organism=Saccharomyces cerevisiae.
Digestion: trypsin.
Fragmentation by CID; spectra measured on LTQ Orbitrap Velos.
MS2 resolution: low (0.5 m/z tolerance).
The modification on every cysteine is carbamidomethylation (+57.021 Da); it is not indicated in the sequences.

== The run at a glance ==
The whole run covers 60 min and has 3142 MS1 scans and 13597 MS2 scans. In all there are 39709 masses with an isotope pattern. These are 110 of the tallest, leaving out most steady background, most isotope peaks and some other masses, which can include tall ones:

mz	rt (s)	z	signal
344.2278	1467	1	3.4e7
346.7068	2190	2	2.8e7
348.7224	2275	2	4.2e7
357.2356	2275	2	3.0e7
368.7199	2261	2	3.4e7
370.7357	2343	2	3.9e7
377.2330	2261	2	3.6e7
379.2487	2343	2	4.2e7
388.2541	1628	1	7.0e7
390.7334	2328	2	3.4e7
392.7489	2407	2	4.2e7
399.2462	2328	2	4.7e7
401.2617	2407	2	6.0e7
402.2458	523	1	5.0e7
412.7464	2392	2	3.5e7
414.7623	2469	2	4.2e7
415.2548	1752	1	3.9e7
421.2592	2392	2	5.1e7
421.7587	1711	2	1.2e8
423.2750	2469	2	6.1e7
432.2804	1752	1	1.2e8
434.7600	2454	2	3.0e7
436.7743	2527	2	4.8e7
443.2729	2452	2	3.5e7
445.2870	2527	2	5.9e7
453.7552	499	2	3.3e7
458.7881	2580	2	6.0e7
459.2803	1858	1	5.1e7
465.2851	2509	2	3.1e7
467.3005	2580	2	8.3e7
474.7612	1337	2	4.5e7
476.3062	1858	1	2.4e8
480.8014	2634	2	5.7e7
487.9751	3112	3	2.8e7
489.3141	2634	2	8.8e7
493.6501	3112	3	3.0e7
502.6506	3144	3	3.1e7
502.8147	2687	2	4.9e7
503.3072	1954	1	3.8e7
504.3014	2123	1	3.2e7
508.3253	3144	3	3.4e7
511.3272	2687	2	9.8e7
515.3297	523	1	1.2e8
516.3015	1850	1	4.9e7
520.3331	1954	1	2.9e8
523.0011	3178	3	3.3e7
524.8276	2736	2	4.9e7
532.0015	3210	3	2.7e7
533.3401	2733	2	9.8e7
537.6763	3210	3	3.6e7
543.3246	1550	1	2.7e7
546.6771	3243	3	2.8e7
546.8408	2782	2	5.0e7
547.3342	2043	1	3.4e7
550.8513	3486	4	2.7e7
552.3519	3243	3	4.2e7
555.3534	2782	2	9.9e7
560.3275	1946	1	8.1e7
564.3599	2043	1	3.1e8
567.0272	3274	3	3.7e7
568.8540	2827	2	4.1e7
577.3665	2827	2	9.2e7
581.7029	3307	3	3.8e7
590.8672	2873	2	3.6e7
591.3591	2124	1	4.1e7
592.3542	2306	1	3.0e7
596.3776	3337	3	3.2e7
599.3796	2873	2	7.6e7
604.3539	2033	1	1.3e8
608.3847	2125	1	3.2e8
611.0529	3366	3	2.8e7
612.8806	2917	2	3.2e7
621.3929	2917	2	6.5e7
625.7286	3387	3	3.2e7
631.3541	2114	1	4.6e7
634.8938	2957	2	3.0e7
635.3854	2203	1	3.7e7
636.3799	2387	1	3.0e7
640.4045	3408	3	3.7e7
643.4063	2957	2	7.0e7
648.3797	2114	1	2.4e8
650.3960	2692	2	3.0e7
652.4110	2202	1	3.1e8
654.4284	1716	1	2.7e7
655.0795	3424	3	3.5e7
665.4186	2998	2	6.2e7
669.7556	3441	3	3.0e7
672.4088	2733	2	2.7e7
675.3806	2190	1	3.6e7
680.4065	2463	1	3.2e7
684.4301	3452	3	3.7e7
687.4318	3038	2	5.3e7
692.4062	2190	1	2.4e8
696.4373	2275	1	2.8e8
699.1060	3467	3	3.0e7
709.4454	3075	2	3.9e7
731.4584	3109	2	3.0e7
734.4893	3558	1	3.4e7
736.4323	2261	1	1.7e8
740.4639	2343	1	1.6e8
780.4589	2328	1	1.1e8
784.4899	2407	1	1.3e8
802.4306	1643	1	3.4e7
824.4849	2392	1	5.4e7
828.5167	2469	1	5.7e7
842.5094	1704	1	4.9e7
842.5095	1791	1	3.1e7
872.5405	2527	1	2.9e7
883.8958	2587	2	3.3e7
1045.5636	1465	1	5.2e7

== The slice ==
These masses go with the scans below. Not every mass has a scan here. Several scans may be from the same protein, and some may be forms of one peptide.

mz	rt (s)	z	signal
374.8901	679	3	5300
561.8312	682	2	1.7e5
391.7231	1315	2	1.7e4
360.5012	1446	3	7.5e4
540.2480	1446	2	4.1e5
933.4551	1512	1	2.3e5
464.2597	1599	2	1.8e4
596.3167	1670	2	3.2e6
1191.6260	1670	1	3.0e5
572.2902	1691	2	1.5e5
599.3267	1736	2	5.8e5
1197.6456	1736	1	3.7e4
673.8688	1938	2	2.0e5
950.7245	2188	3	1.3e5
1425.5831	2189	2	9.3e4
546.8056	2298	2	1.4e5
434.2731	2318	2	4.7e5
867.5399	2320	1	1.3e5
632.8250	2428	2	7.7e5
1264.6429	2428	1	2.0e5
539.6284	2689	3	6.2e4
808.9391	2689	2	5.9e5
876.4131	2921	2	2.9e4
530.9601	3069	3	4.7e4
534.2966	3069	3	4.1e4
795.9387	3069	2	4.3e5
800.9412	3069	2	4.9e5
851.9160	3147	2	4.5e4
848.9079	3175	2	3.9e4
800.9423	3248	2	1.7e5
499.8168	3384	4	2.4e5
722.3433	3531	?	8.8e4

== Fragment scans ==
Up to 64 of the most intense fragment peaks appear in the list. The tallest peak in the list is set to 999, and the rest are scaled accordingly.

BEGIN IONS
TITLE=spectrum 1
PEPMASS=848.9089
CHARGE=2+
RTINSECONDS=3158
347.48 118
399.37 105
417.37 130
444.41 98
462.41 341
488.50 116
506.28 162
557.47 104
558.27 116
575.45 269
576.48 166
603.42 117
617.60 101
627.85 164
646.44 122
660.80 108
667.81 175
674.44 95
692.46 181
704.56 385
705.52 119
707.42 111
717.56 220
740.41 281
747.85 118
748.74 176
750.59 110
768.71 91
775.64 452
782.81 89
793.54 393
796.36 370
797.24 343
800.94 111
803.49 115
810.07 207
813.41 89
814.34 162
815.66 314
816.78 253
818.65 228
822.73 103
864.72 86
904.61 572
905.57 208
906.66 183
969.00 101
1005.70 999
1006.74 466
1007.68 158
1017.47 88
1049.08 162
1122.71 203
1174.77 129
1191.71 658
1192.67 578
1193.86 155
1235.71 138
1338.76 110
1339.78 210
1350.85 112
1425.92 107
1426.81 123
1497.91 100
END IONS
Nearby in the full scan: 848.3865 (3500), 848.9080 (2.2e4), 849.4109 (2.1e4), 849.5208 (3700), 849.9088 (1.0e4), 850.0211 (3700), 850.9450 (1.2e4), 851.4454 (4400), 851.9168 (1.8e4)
Assignment: AEASFWTAEEIDLSK, probability 99%
From: Ribonucleoside-diphosphate reductase small chain 1 (RNR2, P09938)
Assigned peaks: 1005.70: y9 | 1191.71: y10 | 1192.67: y10 13C | 904.61: y8 | 1006.74: y9 13C | 793.54: b7 | 704.56: y6 | 462.41: y4 | 575.45: y5 | 905.57: y8 13C | 1122.71: b10 | 692.46: b6 | 506.28: b5 | 1235.71: b11 | 417.37: y7^2 | 705.52: y6 13C | 347.48: y3 | 1350.85: b12 | 1338.76: y11 | 1425.92: y12 | 557.47: y5-H2O | 444.41: y4-H2O | 674.44: b6-H2O

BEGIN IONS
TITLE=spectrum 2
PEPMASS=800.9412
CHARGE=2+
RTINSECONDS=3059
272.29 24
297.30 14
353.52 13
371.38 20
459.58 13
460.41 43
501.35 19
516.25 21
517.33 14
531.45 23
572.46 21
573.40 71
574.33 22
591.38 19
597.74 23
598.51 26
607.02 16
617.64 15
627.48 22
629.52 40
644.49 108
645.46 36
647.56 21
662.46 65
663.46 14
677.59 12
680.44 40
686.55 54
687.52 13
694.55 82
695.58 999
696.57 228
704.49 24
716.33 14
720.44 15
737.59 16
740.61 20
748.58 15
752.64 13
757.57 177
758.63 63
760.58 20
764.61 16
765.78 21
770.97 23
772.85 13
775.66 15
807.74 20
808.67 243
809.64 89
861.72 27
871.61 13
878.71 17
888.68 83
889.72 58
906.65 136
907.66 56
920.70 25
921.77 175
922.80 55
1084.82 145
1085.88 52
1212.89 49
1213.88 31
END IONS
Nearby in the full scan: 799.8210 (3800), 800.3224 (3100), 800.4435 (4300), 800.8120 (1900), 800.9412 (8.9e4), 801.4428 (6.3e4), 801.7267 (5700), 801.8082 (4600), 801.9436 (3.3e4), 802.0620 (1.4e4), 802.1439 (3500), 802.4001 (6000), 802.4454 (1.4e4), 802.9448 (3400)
Assignment: AMSVQYLLPNSVIR(+10), probability 99%
From: Nicotinamide/nicotinic acid mononucleotide adenylyltransferase 1 (NMA1, Q06178)
Assigned peaks: 695.58: y6 | 808.67: y7 | 696.57: y6 13C | 921.77: y8 | 1084.82: y9 | 906.65: b8 | 809.64: y7 13C | 888.68: b8-H2O | 662.46: b6-H2O | 907.66: b8 13C | 922.80: y8 13C | 1085.88: y9 13C | 1212.89: y10 | 680.44: b6 | 1213.88: y10 13C | 598.51: y5 | 272.29: b3-H2O | 765.78: y13^2 | 647.56: y11-H2O^2

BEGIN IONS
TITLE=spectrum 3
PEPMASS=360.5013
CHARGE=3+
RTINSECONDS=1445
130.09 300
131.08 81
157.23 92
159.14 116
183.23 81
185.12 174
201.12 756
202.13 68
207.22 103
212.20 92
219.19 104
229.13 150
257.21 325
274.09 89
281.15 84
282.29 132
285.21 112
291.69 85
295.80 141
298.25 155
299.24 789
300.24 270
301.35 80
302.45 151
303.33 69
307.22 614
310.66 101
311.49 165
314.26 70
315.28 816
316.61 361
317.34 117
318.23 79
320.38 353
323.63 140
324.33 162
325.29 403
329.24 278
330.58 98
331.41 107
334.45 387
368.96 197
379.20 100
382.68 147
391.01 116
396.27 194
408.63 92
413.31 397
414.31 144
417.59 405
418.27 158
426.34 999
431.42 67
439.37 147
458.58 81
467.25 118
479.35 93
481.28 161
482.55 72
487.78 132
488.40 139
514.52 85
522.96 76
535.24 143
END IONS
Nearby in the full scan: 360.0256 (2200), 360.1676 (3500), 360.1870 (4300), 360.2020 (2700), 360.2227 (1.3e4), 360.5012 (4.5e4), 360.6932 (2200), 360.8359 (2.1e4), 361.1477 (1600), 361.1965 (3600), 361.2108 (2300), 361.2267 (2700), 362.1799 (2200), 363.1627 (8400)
Assignment: DIHDWNNR(+10), probability 99%
From: Ribonucleoside-diphosphate reductase small chain 1 (RNR2, P09938)
Assigned peaks: 426.34: y6^2 | 299.24: y2 | 201.12: a2 | 413.31: y3 | 334.45: b5^2 | 396.27: y3-NH3 | 185.12: y1 | 481.28: b4 | 229.13: b2 | 414.31: y3 13C | 159.14: immonium W

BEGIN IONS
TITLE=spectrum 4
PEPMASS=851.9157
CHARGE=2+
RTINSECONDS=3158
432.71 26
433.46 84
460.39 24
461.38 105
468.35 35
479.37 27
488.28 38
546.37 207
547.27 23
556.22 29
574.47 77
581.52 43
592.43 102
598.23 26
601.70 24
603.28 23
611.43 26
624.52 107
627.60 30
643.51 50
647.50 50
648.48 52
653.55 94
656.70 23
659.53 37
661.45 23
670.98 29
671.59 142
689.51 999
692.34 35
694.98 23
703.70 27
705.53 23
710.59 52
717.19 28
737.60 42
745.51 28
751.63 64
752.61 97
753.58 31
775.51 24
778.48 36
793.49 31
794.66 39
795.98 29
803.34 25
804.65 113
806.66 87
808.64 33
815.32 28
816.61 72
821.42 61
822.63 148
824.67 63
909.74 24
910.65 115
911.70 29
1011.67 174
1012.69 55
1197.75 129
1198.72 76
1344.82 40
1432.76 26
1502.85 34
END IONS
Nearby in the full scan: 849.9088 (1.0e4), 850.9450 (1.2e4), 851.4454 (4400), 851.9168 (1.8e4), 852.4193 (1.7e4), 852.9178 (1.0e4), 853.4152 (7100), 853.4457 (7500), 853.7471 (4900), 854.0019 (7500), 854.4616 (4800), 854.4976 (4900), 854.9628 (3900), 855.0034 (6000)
Relative to scan 1, this peptide measures about 6.01 Da heavier. Recurring here: scan 1's b6 and b7. Shifted by that mass: that scan's y4 to 468.35, y5 to 581.52, y6 to 710.59, y8 to 910.65, y9 to 1011.67.
Assignment: AEASFWTAEEIDLSK(+6), probability 99%
From: Ribonucleoside-diphosphate reductase small chain 1 (RNR2, P09938)
Assigned peaks: 1011.67: y9 | 822.63: y7-NH3 | 1197.75: y10 | 910.65: y8 | 1198.72: y10 13C | 816.61: y14^2 | 1012.69: y9 13C | 710.59: y6 | 581.52: y5 | 1344.82: y11 | 488.28: b5-H2O | 692.34: b6 | 468.35: y4 | 1502.85: y13 | 793.49: b7 | 911.70: y8 13C | 775.51: b7-H2O

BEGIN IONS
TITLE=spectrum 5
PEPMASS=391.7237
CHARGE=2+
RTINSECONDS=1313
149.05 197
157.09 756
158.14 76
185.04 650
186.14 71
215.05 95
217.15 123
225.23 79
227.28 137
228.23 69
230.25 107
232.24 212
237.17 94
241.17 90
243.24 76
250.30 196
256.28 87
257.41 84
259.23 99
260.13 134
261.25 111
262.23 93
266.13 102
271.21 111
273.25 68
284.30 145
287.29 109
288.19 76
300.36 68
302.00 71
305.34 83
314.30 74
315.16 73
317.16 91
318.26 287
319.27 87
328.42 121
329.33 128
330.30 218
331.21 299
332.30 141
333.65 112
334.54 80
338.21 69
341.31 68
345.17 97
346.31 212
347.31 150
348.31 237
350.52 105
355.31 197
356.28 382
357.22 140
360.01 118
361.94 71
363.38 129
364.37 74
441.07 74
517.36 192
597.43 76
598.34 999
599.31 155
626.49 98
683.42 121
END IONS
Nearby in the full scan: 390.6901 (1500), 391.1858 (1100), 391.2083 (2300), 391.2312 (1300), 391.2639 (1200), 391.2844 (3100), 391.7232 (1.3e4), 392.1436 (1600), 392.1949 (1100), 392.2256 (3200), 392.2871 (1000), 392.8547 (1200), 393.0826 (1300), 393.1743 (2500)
Assignment: VGNDIVR(+10), probability 45%; VGNDLVR(+10), probability 45%
Leucine and isoleucine cannot be told apart here.
From: Pleiotropic ABC efflux transporter of multiple drugs (PDR5, P33302) (or a close relative)
Assigned peaks for the first candidate: 598.34: b6 | 157.09: b2 | 185.04: y1 | 599.31: b6 13C | 284.30: y2 | 683.42: y6 | 271.21: b3 | 626.49: y5 | 243.24: a3

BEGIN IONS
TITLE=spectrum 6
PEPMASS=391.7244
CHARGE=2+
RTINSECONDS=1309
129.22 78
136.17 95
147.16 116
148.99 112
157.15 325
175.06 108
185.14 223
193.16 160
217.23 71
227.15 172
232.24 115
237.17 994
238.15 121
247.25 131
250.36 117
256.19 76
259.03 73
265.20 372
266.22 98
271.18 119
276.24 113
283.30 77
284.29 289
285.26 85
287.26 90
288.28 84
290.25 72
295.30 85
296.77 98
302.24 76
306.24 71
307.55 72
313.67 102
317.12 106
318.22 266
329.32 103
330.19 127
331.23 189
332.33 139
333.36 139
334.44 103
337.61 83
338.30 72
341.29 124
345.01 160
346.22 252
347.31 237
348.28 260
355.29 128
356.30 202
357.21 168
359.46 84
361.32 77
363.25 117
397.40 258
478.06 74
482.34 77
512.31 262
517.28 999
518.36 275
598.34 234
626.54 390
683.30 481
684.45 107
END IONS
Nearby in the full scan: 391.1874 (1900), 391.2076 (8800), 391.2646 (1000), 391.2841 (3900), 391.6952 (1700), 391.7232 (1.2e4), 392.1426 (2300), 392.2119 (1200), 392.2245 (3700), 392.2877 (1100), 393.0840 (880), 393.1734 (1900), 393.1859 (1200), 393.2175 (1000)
Assignment: VGNDIVR(+10), probability 50%; VGNDLVR(+10), probability 50%
Leucine and isoleucine cannot be told apart here.
From: Pleiotropic ABC efflux transporter of multiple drugs (PDR5, P33302) (or a close relative)
Assigned peaks for the first candidate: 683.30: y6 | 626.54: y5 | 157.15: b2 | 284.29: y2 | 512.31: y4 | 397.40: y3 | 598.34: b6 | 185.14: y1 | 271.18: b3 | 684.45: y6 13C | 313.67: y5^2 | 129.22: a2 | 482.34: b5-NH3

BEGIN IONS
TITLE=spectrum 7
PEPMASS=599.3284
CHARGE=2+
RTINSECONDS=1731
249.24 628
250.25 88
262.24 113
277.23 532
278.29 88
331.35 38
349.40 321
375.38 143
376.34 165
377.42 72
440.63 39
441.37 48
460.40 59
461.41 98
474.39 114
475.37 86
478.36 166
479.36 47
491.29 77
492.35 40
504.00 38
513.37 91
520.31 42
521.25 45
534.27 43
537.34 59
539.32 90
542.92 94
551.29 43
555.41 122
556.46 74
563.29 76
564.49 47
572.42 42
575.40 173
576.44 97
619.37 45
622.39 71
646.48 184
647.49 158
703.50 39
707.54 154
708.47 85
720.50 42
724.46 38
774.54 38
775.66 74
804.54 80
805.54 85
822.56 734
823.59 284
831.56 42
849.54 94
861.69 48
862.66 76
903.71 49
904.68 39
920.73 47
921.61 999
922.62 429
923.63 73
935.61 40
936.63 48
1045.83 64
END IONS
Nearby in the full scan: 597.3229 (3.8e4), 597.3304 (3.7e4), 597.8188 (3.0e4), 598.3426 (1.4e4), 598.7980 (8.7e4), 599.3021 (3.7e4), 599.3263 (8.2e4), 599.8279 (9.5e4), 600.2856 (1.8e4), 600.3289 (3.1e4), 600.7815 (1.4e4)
Assignment: LYVDQTEPVK(+6), probability 99%
From: Nicotinamide/nicotinic acid mononucleotide adenylyltransferase 1 (NMA1, Q06178)
Assigned peaks: 921.61: y8 | 822.56: y7 | 249.24: a2 | 277.23: b2 | 922.62: y8 13C | 349.40: y3 | 823.59: y7 13C | 478.36: y4 | 376.34: b3 | 707.54: y6 | 461.41: y4-NH3 or y8^2 | 542.92: y9^2 | 849.54: b7 | 708.47: y6 13C | 805.54: y7-NH3 | 804.54: y7-H2O | 491.29: b4 | 460.40: y4-H2O | 479.36: y4 13C | 619.37: b5 | 720.50: b6 | 831.56: b7-H2O | 703.50: b6-NH3 | 331.35: y3-H2O

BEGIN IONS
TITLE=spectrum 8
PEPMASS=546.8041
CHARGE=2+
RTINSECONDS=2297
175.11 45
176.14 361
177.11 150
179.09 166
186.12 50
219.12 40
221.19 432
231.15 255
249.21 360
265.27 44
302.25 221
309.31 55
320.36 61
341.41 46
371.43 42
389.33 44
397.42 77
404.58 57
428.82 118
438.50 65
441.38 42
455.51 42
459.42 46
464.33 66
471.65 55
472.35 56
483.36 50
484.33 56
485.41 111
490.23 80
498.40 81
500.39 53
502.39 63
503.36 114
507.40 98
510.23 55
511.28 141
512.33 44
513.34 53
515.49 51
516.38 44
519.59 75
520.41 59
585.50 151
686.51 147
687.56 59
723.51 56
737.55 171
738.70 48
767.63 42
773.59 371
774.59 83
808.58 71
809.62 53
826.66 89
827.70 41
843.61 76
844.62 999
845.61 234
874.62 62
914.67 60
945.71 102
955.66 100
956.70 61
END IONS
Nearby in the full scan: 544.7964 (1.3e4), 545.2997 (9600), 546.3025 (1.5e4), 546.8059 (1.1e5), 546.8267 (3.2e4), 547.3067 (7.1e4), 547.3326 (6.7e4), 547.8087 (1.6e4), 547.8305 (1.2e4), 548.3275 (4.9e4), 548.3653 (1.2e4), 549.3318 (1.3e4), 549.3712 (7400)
Assignment: FTASTFTAIK(+6), probability 99%
From: Glucose-signaling factor 2 (GSF2, Q04697)
Assigned peaks: 844.62: y8 | 221.19: a2 | 773.59: y7 | 249.21: b2 | 231.15: b2-H2O | 845.61: y8 13C | 302.25: b3-H2O | 585.50: y5 | 686.51: y6 | 945.71: y9 | 826.66: y8-H2O | 774.59: y7 13C | 438.50: y4 | 687.56: y6 13C | 389.33: b4-H2O | 827.70: y8-H2O 13C

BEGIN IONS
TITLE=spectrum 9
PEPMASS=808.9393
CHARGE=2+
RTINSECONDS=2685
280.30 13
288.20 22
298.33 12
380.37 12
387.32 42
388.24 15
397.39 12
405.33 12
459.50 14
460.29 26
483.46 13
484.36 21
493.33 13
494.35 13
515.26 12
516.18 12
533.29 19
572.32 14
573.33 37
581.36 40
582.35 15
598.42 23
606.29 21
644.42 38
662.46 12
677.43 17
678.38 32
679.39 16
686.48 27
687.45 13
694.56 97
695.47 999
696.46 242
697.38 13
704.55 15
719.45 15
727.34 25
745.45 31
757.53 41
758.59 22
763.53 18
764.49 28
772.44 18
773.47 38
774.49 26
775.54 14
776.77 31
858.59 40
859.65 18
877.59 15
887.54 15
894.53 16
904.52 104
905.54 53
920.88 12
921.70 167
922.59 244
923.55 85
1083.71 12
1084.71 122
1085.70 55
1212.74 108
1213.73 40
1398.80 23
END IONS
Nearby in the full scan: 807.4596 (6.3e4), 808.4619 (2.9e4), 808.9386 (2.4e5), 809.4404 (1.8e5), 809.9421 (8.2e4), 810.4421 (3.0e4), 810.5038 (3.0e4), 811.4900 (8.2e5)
Against scan 2, the neutral mass is about 16.00 Da heavier. Shared peaks include scan 2's y5, y6, y8, y9 and y10. Moved by the same mass, divided by the ion's charge: that scan's b8 to 922.59, y13^2 to 773.47.
Assignment: AM(ox)SVQYLLPNSVIR(+10), probability 99%
From: Nicotinamide/nicotinic acid mononucleotide adenylyltransferase 1 (NMA1, Q06178)
Assigned peaks: 695.47: y6 | 922.59: b8 | 921.70: y8 | 1084.71: y9 | 1212.74: y10 | 904.52: b8-H2O | 923.55: b8 13C | 1085.70: y9 13C | 387.32: b4-H2O | 1213.73: y10 13C | 581.36: y5-NH3 | 773.47: y13^2 | 678.38: b6-H2O | 764.49: y13-H2O^2 | 1398.80: y12 | 598.42: y5 | 288.20: b3-H2O | 484.36: y4 | 388.24: b4-H2O 13C | 582.35: y5-NH3 13C | 397.39: y3 | 298.33: y2

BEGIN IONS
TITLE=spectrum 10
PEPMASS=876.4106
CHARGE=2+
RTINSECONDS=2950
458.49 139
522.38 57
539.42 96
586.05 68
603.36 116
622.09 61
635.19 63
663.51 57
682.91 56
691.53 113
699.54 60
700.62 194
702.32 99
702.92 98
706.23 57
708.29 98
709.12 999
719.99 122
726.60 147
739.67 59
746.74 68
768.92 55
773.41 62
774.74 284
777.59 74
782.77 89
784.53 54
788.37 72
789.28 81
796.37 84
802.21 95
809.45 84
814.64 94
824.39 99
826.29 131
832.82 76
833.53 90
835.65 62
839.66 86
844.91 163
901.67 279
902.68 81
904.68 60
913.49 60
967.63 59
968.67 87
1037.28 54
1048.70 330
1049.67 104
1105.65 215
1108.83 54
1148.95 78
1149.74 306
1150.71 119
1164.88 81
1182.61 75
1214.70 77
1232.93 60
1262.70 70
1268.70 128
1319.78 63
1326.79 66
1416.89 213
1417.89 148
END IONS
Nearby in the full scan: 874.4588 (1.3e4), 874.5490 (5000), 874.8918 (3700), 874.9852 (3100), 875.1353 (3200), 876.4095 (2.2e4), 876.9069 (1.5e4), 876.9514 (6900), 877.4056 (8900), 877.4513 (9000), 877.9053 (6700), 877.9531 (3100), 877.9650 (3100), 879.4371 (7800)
Assignment: GM(ox)MPGLTFSNELICR(+10), probability 60%; GMM(ox)PGLTFSNELICR(+10), probability 35%
These differ only in where the modification sits.
From: Ribonucleoside-diphosphate reductase small chain 1 (RNR2, P09938)
Assigned peaks for the first candidate: 709.12: y12^2 | 1048.70: y8 | 1149.74: y9 | 774.74: y13^2 | 901.67: y7 | 1416.89: y12 | 700.62: y5 | 1417.89: y12 13C | 458.49: y3 | 1150.71: y9 13C | 603.36: b6 | 1049.67: y8 13C | 814.64: y6 | 833.53: b8-H2O | 902.68: y7 13C | 1262.70: y10 | 1319.78: y11

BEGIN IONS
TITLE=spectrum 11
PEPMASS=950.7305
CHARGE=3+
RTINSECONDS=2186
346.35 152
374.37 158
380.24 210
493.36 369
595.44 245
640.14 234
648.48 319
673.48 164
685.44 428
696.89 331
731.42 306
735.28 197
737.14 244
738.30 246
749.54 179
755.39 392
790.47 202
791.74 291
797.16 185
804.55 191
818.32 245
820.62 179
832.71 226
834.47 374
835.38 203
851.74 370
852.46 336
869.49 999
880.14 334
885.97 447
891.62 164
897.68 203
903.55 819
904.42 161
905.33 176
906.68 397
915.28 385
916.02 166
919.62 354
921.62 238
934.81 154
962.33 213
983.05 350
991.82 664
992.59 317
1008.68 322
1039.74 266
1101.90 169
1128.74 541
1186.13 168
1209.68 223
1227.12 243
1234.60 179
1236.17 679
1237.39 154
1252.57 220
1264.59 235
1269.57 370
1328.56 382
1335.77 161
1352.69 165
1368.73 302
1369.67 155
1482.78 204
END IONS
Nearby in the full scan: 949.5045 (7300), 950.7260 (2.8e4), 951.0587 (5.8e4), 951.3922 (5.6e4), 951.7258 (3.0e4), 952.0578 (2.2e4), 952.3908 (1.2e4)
Assignment: SPTAYGATTASSNCIVDDAVNCNTSNC, probability 90%
From: Vacuolar zinc transporter ZRC1 (ZRC1, P20107)
Assigned peaks: 869.49: y7 | 903.55: b10-H2O | 1236.17: b24^2 | 991.82: b20^2 | 1128.74: b22^2 | 685.44: b14^2 | 906.68: b18^2 | 755.39: y6 | 1269.57: y11 | 852.46: y7-NH3 | 1008.68: b11 | 648.48: b7 | 1368.73: y12 | 791.74: b16^2 | 1039.74: b21-H2O^2 or y9 | 738.30: y6-NH3 | 595.44: y5 | 921.62: b10 | 1209.68: b13 | 1252.57: y11-NH3 | 380.24: y3 | 1482.78: b15 | 897.68: b18-H2O^2 | 749.54: b8 | 1352.69: b14-NH3 | 904.42: b10-H2O 13C

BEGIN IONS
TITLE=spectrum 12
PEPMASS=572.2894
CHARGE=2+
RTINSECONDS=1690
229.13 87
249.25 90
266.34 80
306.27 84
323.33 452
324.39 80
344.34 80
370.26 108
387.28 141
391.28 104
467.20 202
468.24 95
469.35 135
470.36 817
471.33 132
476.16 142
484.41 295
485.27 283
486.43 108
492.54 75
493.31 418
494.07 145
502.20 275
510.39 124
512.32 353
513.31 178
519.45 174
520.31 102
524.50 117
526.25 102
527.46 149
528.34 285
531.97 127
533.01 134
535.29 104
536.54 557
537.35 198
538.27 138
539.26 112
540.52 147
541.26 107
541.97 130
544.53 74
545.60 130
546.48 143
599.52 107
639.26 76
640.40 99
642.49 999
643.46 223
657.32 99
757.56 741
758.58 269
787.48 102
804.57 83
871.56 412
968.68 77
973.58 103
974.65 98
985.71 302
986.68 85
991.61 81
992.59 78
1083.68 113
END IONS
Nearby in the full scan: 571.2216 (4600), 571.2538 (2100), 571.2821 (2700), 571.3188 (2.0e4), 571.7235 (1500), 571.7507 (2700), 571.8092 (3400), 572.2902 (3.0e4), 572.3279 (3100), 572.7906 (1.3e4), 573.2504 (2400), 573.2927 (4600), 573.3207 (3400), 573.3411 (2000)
Assignment: ASNNDATFGIK(+6), probability 99%
From: Glucose-signaling factor 2 (GSF2, Q04697)
Assigned peaks: 642.49: y6 | 470.36: y4 | 757.56: y7 | 323.33: y3 | 493.31: y9^2 | 871.56: y8 | 985.71: y9 | 502.20: b5 | 758.58: y7 13C | 643.46: y6 13C | 387.28: b4 | 471.33: y4 13C | 370.26: b4-NH3 | 973.58: b10-H2O | 657.32: b7-NH3 | 249.25: y2-NH3 | 986.68: y9 13C | 306.27: y3-NH3 | 991.61: b10 | 266.34: y2 | 968.68: y9-NH3

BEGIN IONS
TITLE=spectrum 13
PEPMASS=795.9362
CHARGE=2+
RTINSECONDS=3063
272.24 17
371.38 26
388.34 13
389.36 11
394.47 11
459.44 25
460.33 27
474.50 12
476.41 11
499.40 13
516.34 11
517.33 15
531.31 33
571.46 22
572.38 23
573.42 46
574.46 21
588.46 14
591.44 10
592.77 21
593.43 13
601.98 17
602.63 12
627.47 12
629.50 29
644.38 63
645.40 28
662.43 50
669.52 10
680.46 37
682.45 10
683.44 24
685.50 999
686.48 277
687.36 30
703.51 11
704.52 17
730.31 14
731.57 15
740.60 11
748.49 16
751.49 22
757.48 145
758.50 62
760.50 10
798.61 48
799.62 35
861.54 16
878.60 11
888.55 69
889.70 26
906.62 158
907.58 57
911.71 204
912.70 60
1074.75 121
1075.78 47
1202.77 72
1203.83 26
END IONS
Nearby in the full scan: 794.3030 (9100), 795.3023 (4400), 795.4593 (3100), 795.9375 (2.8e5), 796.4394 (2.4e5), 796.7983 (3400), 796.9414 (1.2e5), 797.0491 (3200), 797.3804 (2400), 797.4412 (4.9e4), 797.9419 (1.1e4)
Compared with scan 2, the neutral mass is about 10.01 Da lighter. Shared peaks include that scan's b6 and b8. Moved by the same mass: scan 2's y5 to 588.46, y6 to 685.50, y7 to 798.61, y8 to 911.71, y9 to 1074.75.
Assignment: AMSVQYLLPNSVIR, probability 99%
From: Nicotinamide/nicotinic acid mononucleotide adenylyltransferase 1 (NMA1, Q06178)
Assigned peaks: 685.50: y6 | 686.48: y6 13C | 911.71: y8 | 906.62: b8 | 1074.75: y9 | 1202.77: y10 | 888.55: b8-H2O | 912.70: y8 13C | 907.58: b8 13C | 662.43: b6-H2O | 798.61: y7 | 1075.78: y9 13C | 680.46: b6 | 1203.83: y10 13C | 371.38: b4-H2O | 571.46: y5-NH3 | 751.49: y13-H2O^2 | 588.46: y5

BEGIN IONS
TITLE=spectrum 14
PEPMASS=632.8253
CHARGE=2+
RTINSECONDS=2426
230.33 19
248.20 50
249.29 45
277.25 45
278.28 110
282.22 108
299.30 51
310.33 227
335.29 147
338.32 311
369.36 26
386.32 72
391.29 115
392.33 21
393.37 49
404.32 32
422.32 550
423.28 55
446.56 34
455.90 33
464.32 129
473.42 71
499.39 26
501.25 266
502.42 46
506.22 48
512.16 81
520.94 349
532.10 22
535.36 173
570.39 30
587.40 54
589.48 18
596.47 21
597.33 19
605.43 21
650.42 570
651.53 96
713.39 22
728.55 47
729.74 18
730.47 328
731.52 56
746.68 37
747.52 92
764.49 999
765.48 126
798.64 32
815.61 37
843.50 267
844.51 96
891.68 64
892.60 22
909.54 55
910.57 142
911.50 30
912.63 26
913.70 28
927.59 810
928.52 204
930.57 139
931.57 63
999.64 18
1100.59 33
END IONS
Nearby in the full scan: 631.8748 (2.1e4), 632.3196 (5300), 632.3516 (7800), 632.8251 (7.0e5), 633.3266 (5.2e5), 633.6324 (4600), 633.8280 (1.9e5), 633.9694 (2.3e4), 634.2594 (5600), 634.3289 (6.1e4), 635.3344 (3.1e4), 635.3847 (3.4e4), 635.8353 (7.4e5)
Assignment: (pyro)-QLIYNDISSTK, probability 99%
From: Nicotinamide/nicotinic acid mononucleotide adenylyltransferase 1 (NMA1, Q06178) (or a close relative)
Assigned peaks: 764.49: y7 | 927.59: y8 | 650.42: y6 | 422.32: y4 | 520.94: y9^2 | 730.47: b6 | 338.32: b3 | 843.50: b7 | 501.25: b4 | 310.33: a3 | 928.52: y8 13C | 535.36: y5 | 335.29: y3 | 910.57: y8-NH3 | 930.57: b8 | 464.32: y8^2 | 765.48: y7 13C | 844.51: b7 13C | 651.53: y6 13C | 747.52: y7-NH3 | 473.42: a4 | 931.57: b8 13C | 731.52: b6 13C | 909.54: y8-H2O | 423.28: y4 13C | 587.40: a5 | 248.20: y2 | 502.42: b4 13C | 815.61: a7 | 1100.59: b10-H2O | 404.32: y4-H2O | 911.50: y8-NH3 13C | 713.39: b6-NH3 | 230.33: y2-H2O | 999.64: b9-H2O

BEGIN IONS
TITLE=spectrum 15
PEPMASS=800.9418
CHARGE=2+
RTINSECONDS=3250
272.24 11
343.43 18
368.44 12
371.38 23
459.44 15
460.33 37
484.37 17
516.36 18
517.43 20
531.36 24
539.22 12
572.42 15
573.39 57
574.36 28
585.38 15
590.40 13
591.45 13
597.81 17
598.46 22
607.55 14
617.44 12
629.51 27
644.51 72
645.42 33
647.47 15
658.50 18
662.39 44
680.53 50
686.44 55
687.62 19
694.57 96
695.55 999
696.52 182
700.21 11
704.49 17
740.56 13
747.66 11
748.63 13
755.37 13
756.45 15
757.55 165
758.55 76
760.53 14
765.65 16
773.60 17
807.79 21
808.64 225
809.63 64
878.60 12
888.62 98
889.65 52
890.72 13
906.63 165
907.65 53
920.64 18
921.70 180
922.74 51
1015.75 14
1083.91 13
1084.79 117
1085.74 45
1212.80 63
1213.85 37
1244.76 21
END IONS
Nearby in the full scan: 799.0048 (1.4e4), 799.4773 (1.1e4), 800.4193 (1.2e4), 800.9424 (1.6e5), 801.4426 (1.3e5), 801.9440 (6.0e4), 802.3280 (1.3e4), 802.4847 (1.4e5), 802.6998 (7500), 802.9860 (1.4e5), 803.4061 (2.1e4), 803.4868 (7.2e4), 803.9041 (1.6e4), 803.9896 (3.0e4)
Same precursor as scan 2, but 3 min later. Recurring here: scan 2's b6, b8, y5, y6, y7, y8, y9 and y10.
Assignment: AMSVQYLLPNSVIR(+10), probability 99%
From: Nicotinamide/nicotinic acid mononucleotide adenylyltransferase 1 (NMA1, Q06178)
Assigned peaks: 695.55: y6 | 808.64: y7 | 696.52: y6 13C | 921.70: y8 | 906.63: b8 | 1084.79: y9 | 888.62: b8-H2O | 809.63: y7 13C | 1212.80: y10 | 907.65: b8 13C | 922.74: y8 13C | 680.53: b6 | 1085.74: y9 13C | 662.39: b6-H2O | 1213.85: y10 13C | 371.38: b4-H2O | 598.46: y5

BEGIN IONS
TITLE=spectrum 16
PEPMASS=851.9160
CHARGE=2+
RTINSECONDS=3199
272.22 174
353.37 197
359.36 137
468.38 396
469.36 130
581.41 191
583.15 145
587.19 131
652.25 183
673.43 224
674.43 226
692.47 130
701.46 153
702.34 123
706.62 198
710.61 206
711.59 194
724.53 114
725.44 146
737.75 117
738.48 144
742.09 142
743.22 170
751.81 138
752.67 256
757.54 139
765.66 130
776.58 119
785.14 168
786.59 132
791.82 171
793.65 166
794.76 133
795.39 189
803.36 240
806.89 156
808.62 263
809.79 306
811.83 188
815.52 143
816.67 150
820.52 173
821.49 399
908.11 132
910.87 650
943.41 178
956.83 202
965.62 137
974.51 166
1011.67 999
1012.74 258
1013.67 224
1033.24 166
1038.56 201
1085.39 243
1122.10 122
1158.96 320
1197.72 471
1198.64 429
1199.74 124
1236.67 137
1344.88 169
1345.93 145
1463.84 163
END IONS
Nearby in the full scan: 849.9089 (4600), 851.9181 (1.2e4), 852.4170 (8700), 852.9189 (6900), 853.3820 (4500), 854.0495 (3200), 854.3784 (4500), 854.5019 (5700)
The same precursor as scan 4. Shared peaks include that scan's y4, y5, y6, y9, y10, y11 and y14^2.
Assignment: AEASFWTAEEIDLSK(+6), probability 99%
From: Ribonucleoside-diphosphate reductase small chain 1 (RNR2, P09938)
Assigned peaks: 1011.67: y9 | 1197.72: y10 | 1198.64: y10 13C | 468.38: y4 | 1012.74: y9 13C | 674.43: b6-H2O | 710.61: y6 | 353.37: y3 | 581.41: y5 | 272.22: b3 | 1344.88: y11 | 1463.84: b13 | 816.67: y14^2 | 1345.93: y11 13C | 359.36: b4 | 692.47: b6 or y6-H2O | 469.36: y4 13C

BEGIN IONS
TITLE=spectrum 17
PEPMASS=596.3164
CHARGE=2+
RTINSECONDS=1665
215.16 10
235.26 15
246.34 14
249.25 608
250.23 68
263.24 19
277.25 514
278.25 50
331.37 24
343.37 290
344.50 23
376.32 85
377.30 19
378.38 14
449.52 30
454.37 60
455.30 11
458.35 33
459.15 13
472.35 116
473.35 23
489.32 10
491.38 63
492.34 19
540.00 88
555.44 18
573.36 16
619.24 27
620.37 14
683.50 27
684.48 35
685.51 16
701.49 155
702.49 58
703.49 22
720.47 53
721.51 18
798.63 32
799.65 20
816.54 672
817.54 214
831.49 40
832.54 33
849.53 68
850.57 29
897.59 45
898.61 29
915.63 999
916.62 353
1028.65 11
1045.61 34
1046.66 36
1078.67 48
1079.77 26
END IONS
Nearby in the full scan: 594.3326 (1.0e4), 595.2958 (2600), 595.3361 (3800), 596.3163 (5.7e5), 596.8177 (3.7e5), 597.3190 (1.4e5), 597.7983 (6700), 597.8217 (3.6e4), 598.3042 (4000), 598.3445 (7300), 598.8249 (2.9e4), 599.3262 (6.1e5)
Compared with scan 7, this peptide measures about 6.02 Da lighter. The peaks in common include that scan's b2, b3, b4, b6 and b7. Moved by the same mass: that scan's y3 to 343.37, y4 to 472.35, y6 to 701.49, y7 to 816.54, y8 to 915.63.
Assignment: LYVDQTEPVK, probability 99%
From: Nicotinamide/nicotinic acid mononucleotide adenylyltransferase 1 (NMA1, Q06178)
Assigned peaks: 915.63: y8 | 816.54: y7 | 249.25: a2 | 277.25: b2 | 916.62: y8 13C | 343.37: y3 | 817.54: y7 13C | 701.49: y6 | 472.35: y4 | 540.00: y9^2 | 376.32: b3 | 849.53: b7 | 491.38: b4 | 454.37: y4-H2O | 720.47: b6 | 1078.67: y9 | 897.59: y8-H2O | 831.49: b7-H2O | 684.48: y6-NH3 | 1045.61: b9 | 458.35: y8^2 | 798.63: y7-H2O | 850.57: b7 13C | 683.50: y6-H2O | 1079.77: y9 13C | 799.65: y7-H2O 13C | 492.34: b4 13C | 377.30: b3 13C | 555.44: y5-H2O | 721.51: b6 13C | 685.51: y6-NH3 13C | 246.34: y2 | 1028.65: b9-NH3

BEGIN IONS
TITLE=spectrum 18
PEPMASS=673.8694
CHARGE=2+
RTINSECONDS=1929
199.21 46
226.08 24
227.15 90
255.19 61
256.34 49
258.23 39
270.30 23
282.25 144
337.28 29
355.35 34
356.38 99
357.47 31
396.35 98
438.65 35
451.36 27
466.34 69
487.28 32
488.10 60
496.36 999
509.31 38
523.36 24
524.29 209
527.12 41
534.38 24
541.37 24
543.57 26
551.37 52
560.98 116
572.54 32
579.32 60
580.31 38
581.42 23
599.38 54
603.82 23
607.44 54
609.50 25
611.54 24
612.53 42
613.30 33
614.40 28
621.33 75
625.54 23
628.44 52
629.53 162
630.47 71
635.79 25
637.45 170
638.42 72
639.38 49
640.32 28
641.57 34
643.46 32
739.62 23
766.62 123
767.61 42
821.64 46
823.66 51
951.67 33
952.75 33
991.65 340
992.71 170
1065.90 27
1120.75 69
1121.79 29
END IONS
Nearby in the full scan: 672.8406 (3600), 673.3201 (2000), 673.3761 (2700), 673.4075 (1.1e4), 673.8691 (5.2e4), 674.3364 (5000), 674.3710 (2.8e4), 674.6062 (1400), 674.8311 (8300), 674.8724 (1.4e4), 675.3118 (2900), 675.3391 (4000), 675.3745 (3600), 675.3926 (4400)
Assignment: LIEPQEIQNPR(+10), probability 99%
From: Vacuolar zinc transporter ZRC1 (ZRC1, P20107)
Assigned peaks: 496.36: y8^2 | 991.65: y8 | 524.29: y4 | 637.45: y5 | 992.71: y8 13C | 282.25: y2 | 766.62: y6 | 560.98: y9^2 | 356.38: b3 | 396.35: y3 | 227.15: b2 | 638.42: y5 13C | 1120.75: y9 | 823.66: b7 | 199.21: a2 | 767.61: y6 13C | 951.67: b8 | 357.47: b3 13C | 1121.79: y9 13C

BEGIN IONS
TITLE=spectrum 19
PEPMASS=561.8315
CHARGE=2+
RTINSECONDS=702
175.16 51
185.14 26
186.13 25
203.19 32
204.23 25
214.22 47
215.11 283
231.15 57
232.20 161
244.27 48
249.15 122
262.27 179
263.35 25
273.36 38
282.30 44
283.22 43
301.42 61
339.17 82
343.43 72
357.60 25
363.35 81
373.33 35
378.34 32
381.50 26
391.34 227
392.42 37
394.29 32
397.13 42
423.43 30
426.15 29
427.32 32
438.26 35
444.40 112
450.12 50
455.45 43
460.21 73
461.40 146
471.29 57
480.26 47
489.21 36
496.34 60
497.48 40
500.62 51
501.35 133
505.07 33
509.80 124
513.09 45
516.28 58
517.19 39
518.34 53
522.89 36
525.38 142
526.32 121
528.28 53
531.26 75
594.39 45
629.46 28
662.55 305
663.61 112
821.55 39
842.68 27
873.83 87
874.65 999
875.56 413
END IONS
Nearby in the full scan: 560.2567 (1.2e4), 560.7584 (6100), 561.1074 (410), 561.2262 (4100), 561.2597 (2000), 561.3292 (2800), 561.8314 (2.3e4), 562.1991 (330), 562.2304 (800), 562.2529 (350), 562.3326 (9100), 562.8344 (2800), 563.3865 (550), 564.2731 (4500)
Assignment: NK(+6)PDPAIVEK(+6), probability 99%
From: Ribonucleoside-diphosphate reductase small chain 1 (RNR2, P09938)
Assigned peaks: 874.65: y8 | 875.56: y8 13C | 662.55: y6 | 232.20: b2-NH3 | 461.40: b4 | 249.15: b2 | 444.40: b4-NH3 | 663.61: y6 13C | 363.35: y3-H2O | 282.30: y2 | 629.46: b6 | 381.50: y3

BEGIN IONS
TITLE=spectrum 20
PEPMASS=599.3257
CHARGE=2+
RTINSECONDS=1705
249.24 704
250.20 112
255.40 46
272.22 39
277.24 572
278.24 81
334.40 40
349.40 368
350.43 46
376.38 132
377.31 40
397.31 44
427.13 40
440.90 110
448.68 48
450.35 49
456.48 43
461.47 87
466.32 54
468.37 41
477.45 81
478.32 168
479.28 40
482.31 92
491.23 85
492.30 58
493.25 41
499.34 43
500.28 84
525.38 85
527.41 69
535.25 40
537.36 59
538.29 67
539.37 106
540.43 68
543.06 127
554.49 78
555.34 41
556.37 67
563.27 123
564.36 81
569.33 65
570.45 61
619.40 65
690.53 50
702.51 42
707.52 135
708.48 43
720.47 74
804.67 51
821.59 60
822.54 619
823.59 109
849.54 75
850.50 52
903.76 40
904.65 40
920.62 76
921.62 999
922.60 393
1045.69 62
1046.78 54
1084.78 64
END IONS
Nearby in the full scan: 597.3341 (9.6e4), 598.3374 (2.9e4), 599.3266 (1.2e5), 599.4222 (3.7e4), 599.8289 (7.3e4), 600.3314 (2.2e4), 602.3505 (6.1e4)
The same precursor as scan 7 and at about the same time. Recurring here: scan 7's b6, b7, y3, y4, y6, y7, y8 and y9^2.
Assignment: LYVDQTEPVK(+6), probability 99%
From: Nicotinamide/nicotinic acid mononucleotide adenylyltransferase 1 (NMA1, Q06178)
Assigned peaks: 921.62: y8 | 249.24: a2 | 822.54: y7 | 277.24: b2 | 922.60: y8 13C | 349.40: y3 | 478.32: y4 | 707.52: y6 | 376.38: b3 | 543.06: y9^2 | 823.59: y7 13C | 461.47: y8^2 or y4-NH3 | 491.23: b4 | 849.54: b7 | 720.47: b6 | 619.40: b5 | 1084.78: y9 | 1045.69: b9 | 850.50: b7 13C | 690.53: y6-NH3 | 350.43: y3 13C | 708.48: y6 13C | 702.51: b6-H2O | 904.65: y8-NH3 | 377.31: b3 13C | 479.28: y4 13C

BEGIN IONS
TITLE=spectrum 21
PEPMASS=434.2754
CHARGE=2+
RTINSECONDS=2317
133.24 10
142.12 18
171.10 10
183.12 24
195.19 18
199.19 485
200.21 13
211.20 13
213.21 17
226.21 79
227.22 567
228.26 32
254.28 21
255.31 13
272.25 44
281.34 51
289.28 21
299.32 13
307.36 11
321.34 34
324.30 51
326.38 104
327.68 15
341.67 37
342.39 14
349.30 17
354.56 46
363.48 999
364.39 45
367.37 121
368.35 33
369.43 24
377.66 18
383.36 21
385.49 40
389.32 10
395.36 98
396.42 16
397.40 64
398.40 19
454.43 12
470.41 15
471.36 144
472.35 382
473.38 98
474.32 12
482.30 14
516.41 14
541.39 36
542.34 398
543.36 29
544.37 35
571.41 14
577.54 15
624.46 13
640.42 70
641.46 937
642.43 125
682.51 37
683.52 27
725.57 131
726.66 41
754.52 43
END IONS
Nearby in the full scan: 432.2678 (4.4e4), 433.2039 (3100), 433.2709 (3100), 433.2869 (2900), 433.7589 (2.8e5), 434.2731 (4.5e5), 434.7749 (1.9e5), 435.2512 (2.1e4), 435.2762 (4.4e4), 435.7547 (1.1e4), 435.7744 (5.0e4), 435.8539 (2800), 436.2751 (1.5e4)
Assignment: LLVAFGNK(+6), probability 95%
From: Ribonucleoside-diphosphate reductase small chain 1 (RNR2, P09938)
Assigned peaks: 641.46: y6 | 227.22: b2 | 199.19: a2 | 542.34: y5 | 471.36: y4 | 642.43: y6 13C | 326.38: b3 | 397.40: b4 | 324.30: y3 | 754.52: y7 | 544.37: b5 | 321.34: y6^2 | 543.36: y5 13C | 398.40: b4 13C

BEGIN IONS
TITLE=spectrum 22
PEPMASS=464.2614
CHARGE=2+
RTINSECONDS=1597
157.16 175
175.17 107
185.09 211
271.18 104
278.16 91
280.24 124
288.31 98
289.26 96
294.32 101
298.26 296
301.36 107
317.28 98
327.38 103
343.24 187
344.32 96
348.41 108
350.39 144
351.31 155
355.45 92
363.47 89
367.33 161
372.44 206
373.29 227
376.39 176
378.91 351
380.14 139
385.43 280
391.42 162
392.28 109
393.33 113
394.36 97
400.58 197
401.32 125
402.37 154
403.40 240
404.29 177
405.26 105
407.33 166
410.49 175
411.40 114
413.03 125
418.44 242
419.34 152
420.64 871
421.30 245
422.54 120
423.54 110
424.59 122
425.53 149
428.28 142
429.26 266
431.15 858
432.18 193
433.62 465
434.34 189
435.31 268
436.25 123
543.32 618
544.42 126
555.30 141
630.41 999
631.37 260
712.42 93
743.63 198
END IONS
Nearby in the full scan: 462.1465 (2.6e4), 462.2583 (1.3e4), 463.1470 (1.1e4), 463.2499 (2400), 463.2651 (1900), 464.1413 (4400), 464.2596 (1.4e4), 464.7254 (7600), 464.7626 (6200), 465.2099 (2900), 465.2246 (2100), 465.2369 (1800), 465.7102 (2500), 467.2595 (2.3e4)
Assignment: SPISGISTR(+10), probability 99%
From: tRNA threonylcarbamoyladenosine dehydratase 2 (TCD2, P36101)
Assigned peaks: 630.41: y6 | 420.64: y8^2 | 543.32: y5 | 298.26: b3 | 385.43: b4 | 631.37: y6 13C | 373.29: y3 | 185.09: b2 or y1 | 743.63: y7 or b8 | 157.16: a2 | 367.33: b4-H2O | 555.30: b6 | 544.42: y5 13C | 280.24: b3-H2O

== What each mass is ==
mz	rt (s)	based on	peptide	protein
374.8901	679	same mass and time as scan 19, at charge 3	NK(+6)PDPAIVEK(+6)	RNR2
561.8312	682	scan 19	NK(+6)PDPAIVEK(+6)	RNR2
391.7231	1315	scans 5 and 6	VGNDIVR(+10) (I or L uncertain)	PDR5 (or a close relative)
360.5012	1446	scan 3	DIHDWNNR(+10)	RNR2
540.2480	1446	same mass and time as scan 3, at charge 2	DIHDWNNR(+10)	RNR2
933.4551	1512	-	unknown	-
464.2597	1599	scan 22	SPISGISTR(+10)	TCD2
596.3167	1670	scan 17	LYVDQTEPVK	NMA1
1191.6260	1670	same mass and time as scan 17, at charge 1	LYVDQTEPVK	NMA1
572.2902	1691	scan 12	ASNNDATFGIK(+6)	GSF2
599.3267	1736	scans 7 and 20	LYVDQTEPVK(+6)	NMA1
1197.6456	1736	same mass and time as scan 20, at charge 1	LYVDQTEPVK(+6)	NMA1
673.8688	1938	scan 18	LIEPQEIQNPR(+10)	ZRC1
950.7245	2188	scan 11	SPTAYGATTASSNCIVDDAVNCNTSNC	ZRC1
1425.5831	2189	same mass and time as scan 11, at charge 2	SPTAYGATTASSNCIVDDAVNCNTSNC	ZRC1
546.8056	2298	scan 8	FTASTFTAIK(+6)	GSF2
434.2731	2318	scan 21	LLVAFGNK(+6)	RNR2
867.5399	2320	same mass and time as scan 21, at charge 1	LLVAFGNK(+6)	RNR2
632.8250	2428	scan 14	(pyro)-QLIYNDISSTK	NMA1 (or a close relative)
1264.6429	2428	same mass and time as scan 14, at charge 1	(pyro)-QLIYNDISSTK	NMA1 (or a close relative)
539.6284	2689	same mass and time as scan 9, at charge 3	AM(ox)SVQYLLPNSVIR(+10)	NMA1
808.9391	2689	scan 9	AM(ox)SVQYLLPNSVIR(+10)	NMA1
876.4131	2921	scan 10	GM(ox)MPGLTFSNELICR(+10) (site uncertain)	RNR2
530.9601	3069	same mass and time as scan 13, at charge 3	AMSVQYLLPNSVIR	NMA1
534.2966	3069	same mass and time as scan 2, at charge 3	AMSVQYLLPNSVIR(+10)	NMA1
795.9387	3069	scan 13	AMSVQYLLPNSVIR	NMA1
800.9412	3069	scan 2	AMSVQYLLPNSVIR(+10)	NMA1
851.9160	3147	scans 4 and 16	AEASFWTAEEIDLSK(+6)	RNR2
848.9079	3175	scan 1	AEASFWTAEEIDLSK	RNR2
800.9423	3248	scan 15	AMSVQYLLPNSVIR(+10)	NMA1
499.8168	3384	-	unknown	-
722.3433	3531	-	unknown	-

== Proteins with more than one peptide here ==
- Scans 1, 3, 4, 10, 16, 19 and 21: 5 peptides of Ribonucleoside-diphosphate reductase small chain 1 (RNR2, P09938). These scans cover residues 103-125, 257-271, 289-298 and 338-345 of its 399 residues.
- Scans 2, 7, 9, 13, 14, 15, 17 and 20: 3 peptides of Nicotinamide/nicotinic acid mononucleotide adenylyltransferase 1 (NMA1, Q06178). These scans cover residues 347-357, 365-378 and 385-394 of its 401 residues. 1 of the peptides could also come from a close relative.
- Scans 8 and 12: 2 peptides of Glucose-signaling factor 2 (GSF2, Q04697). These scans cover residues 307-316 and 385-395 of its 403 residues.
- Scans 11 and 18: 2 peptides of Vacuolar zinc transporter ZRC1 (ZRC1, P20107). These scans cover residues 102-112 and 415-441 of its 442 residues.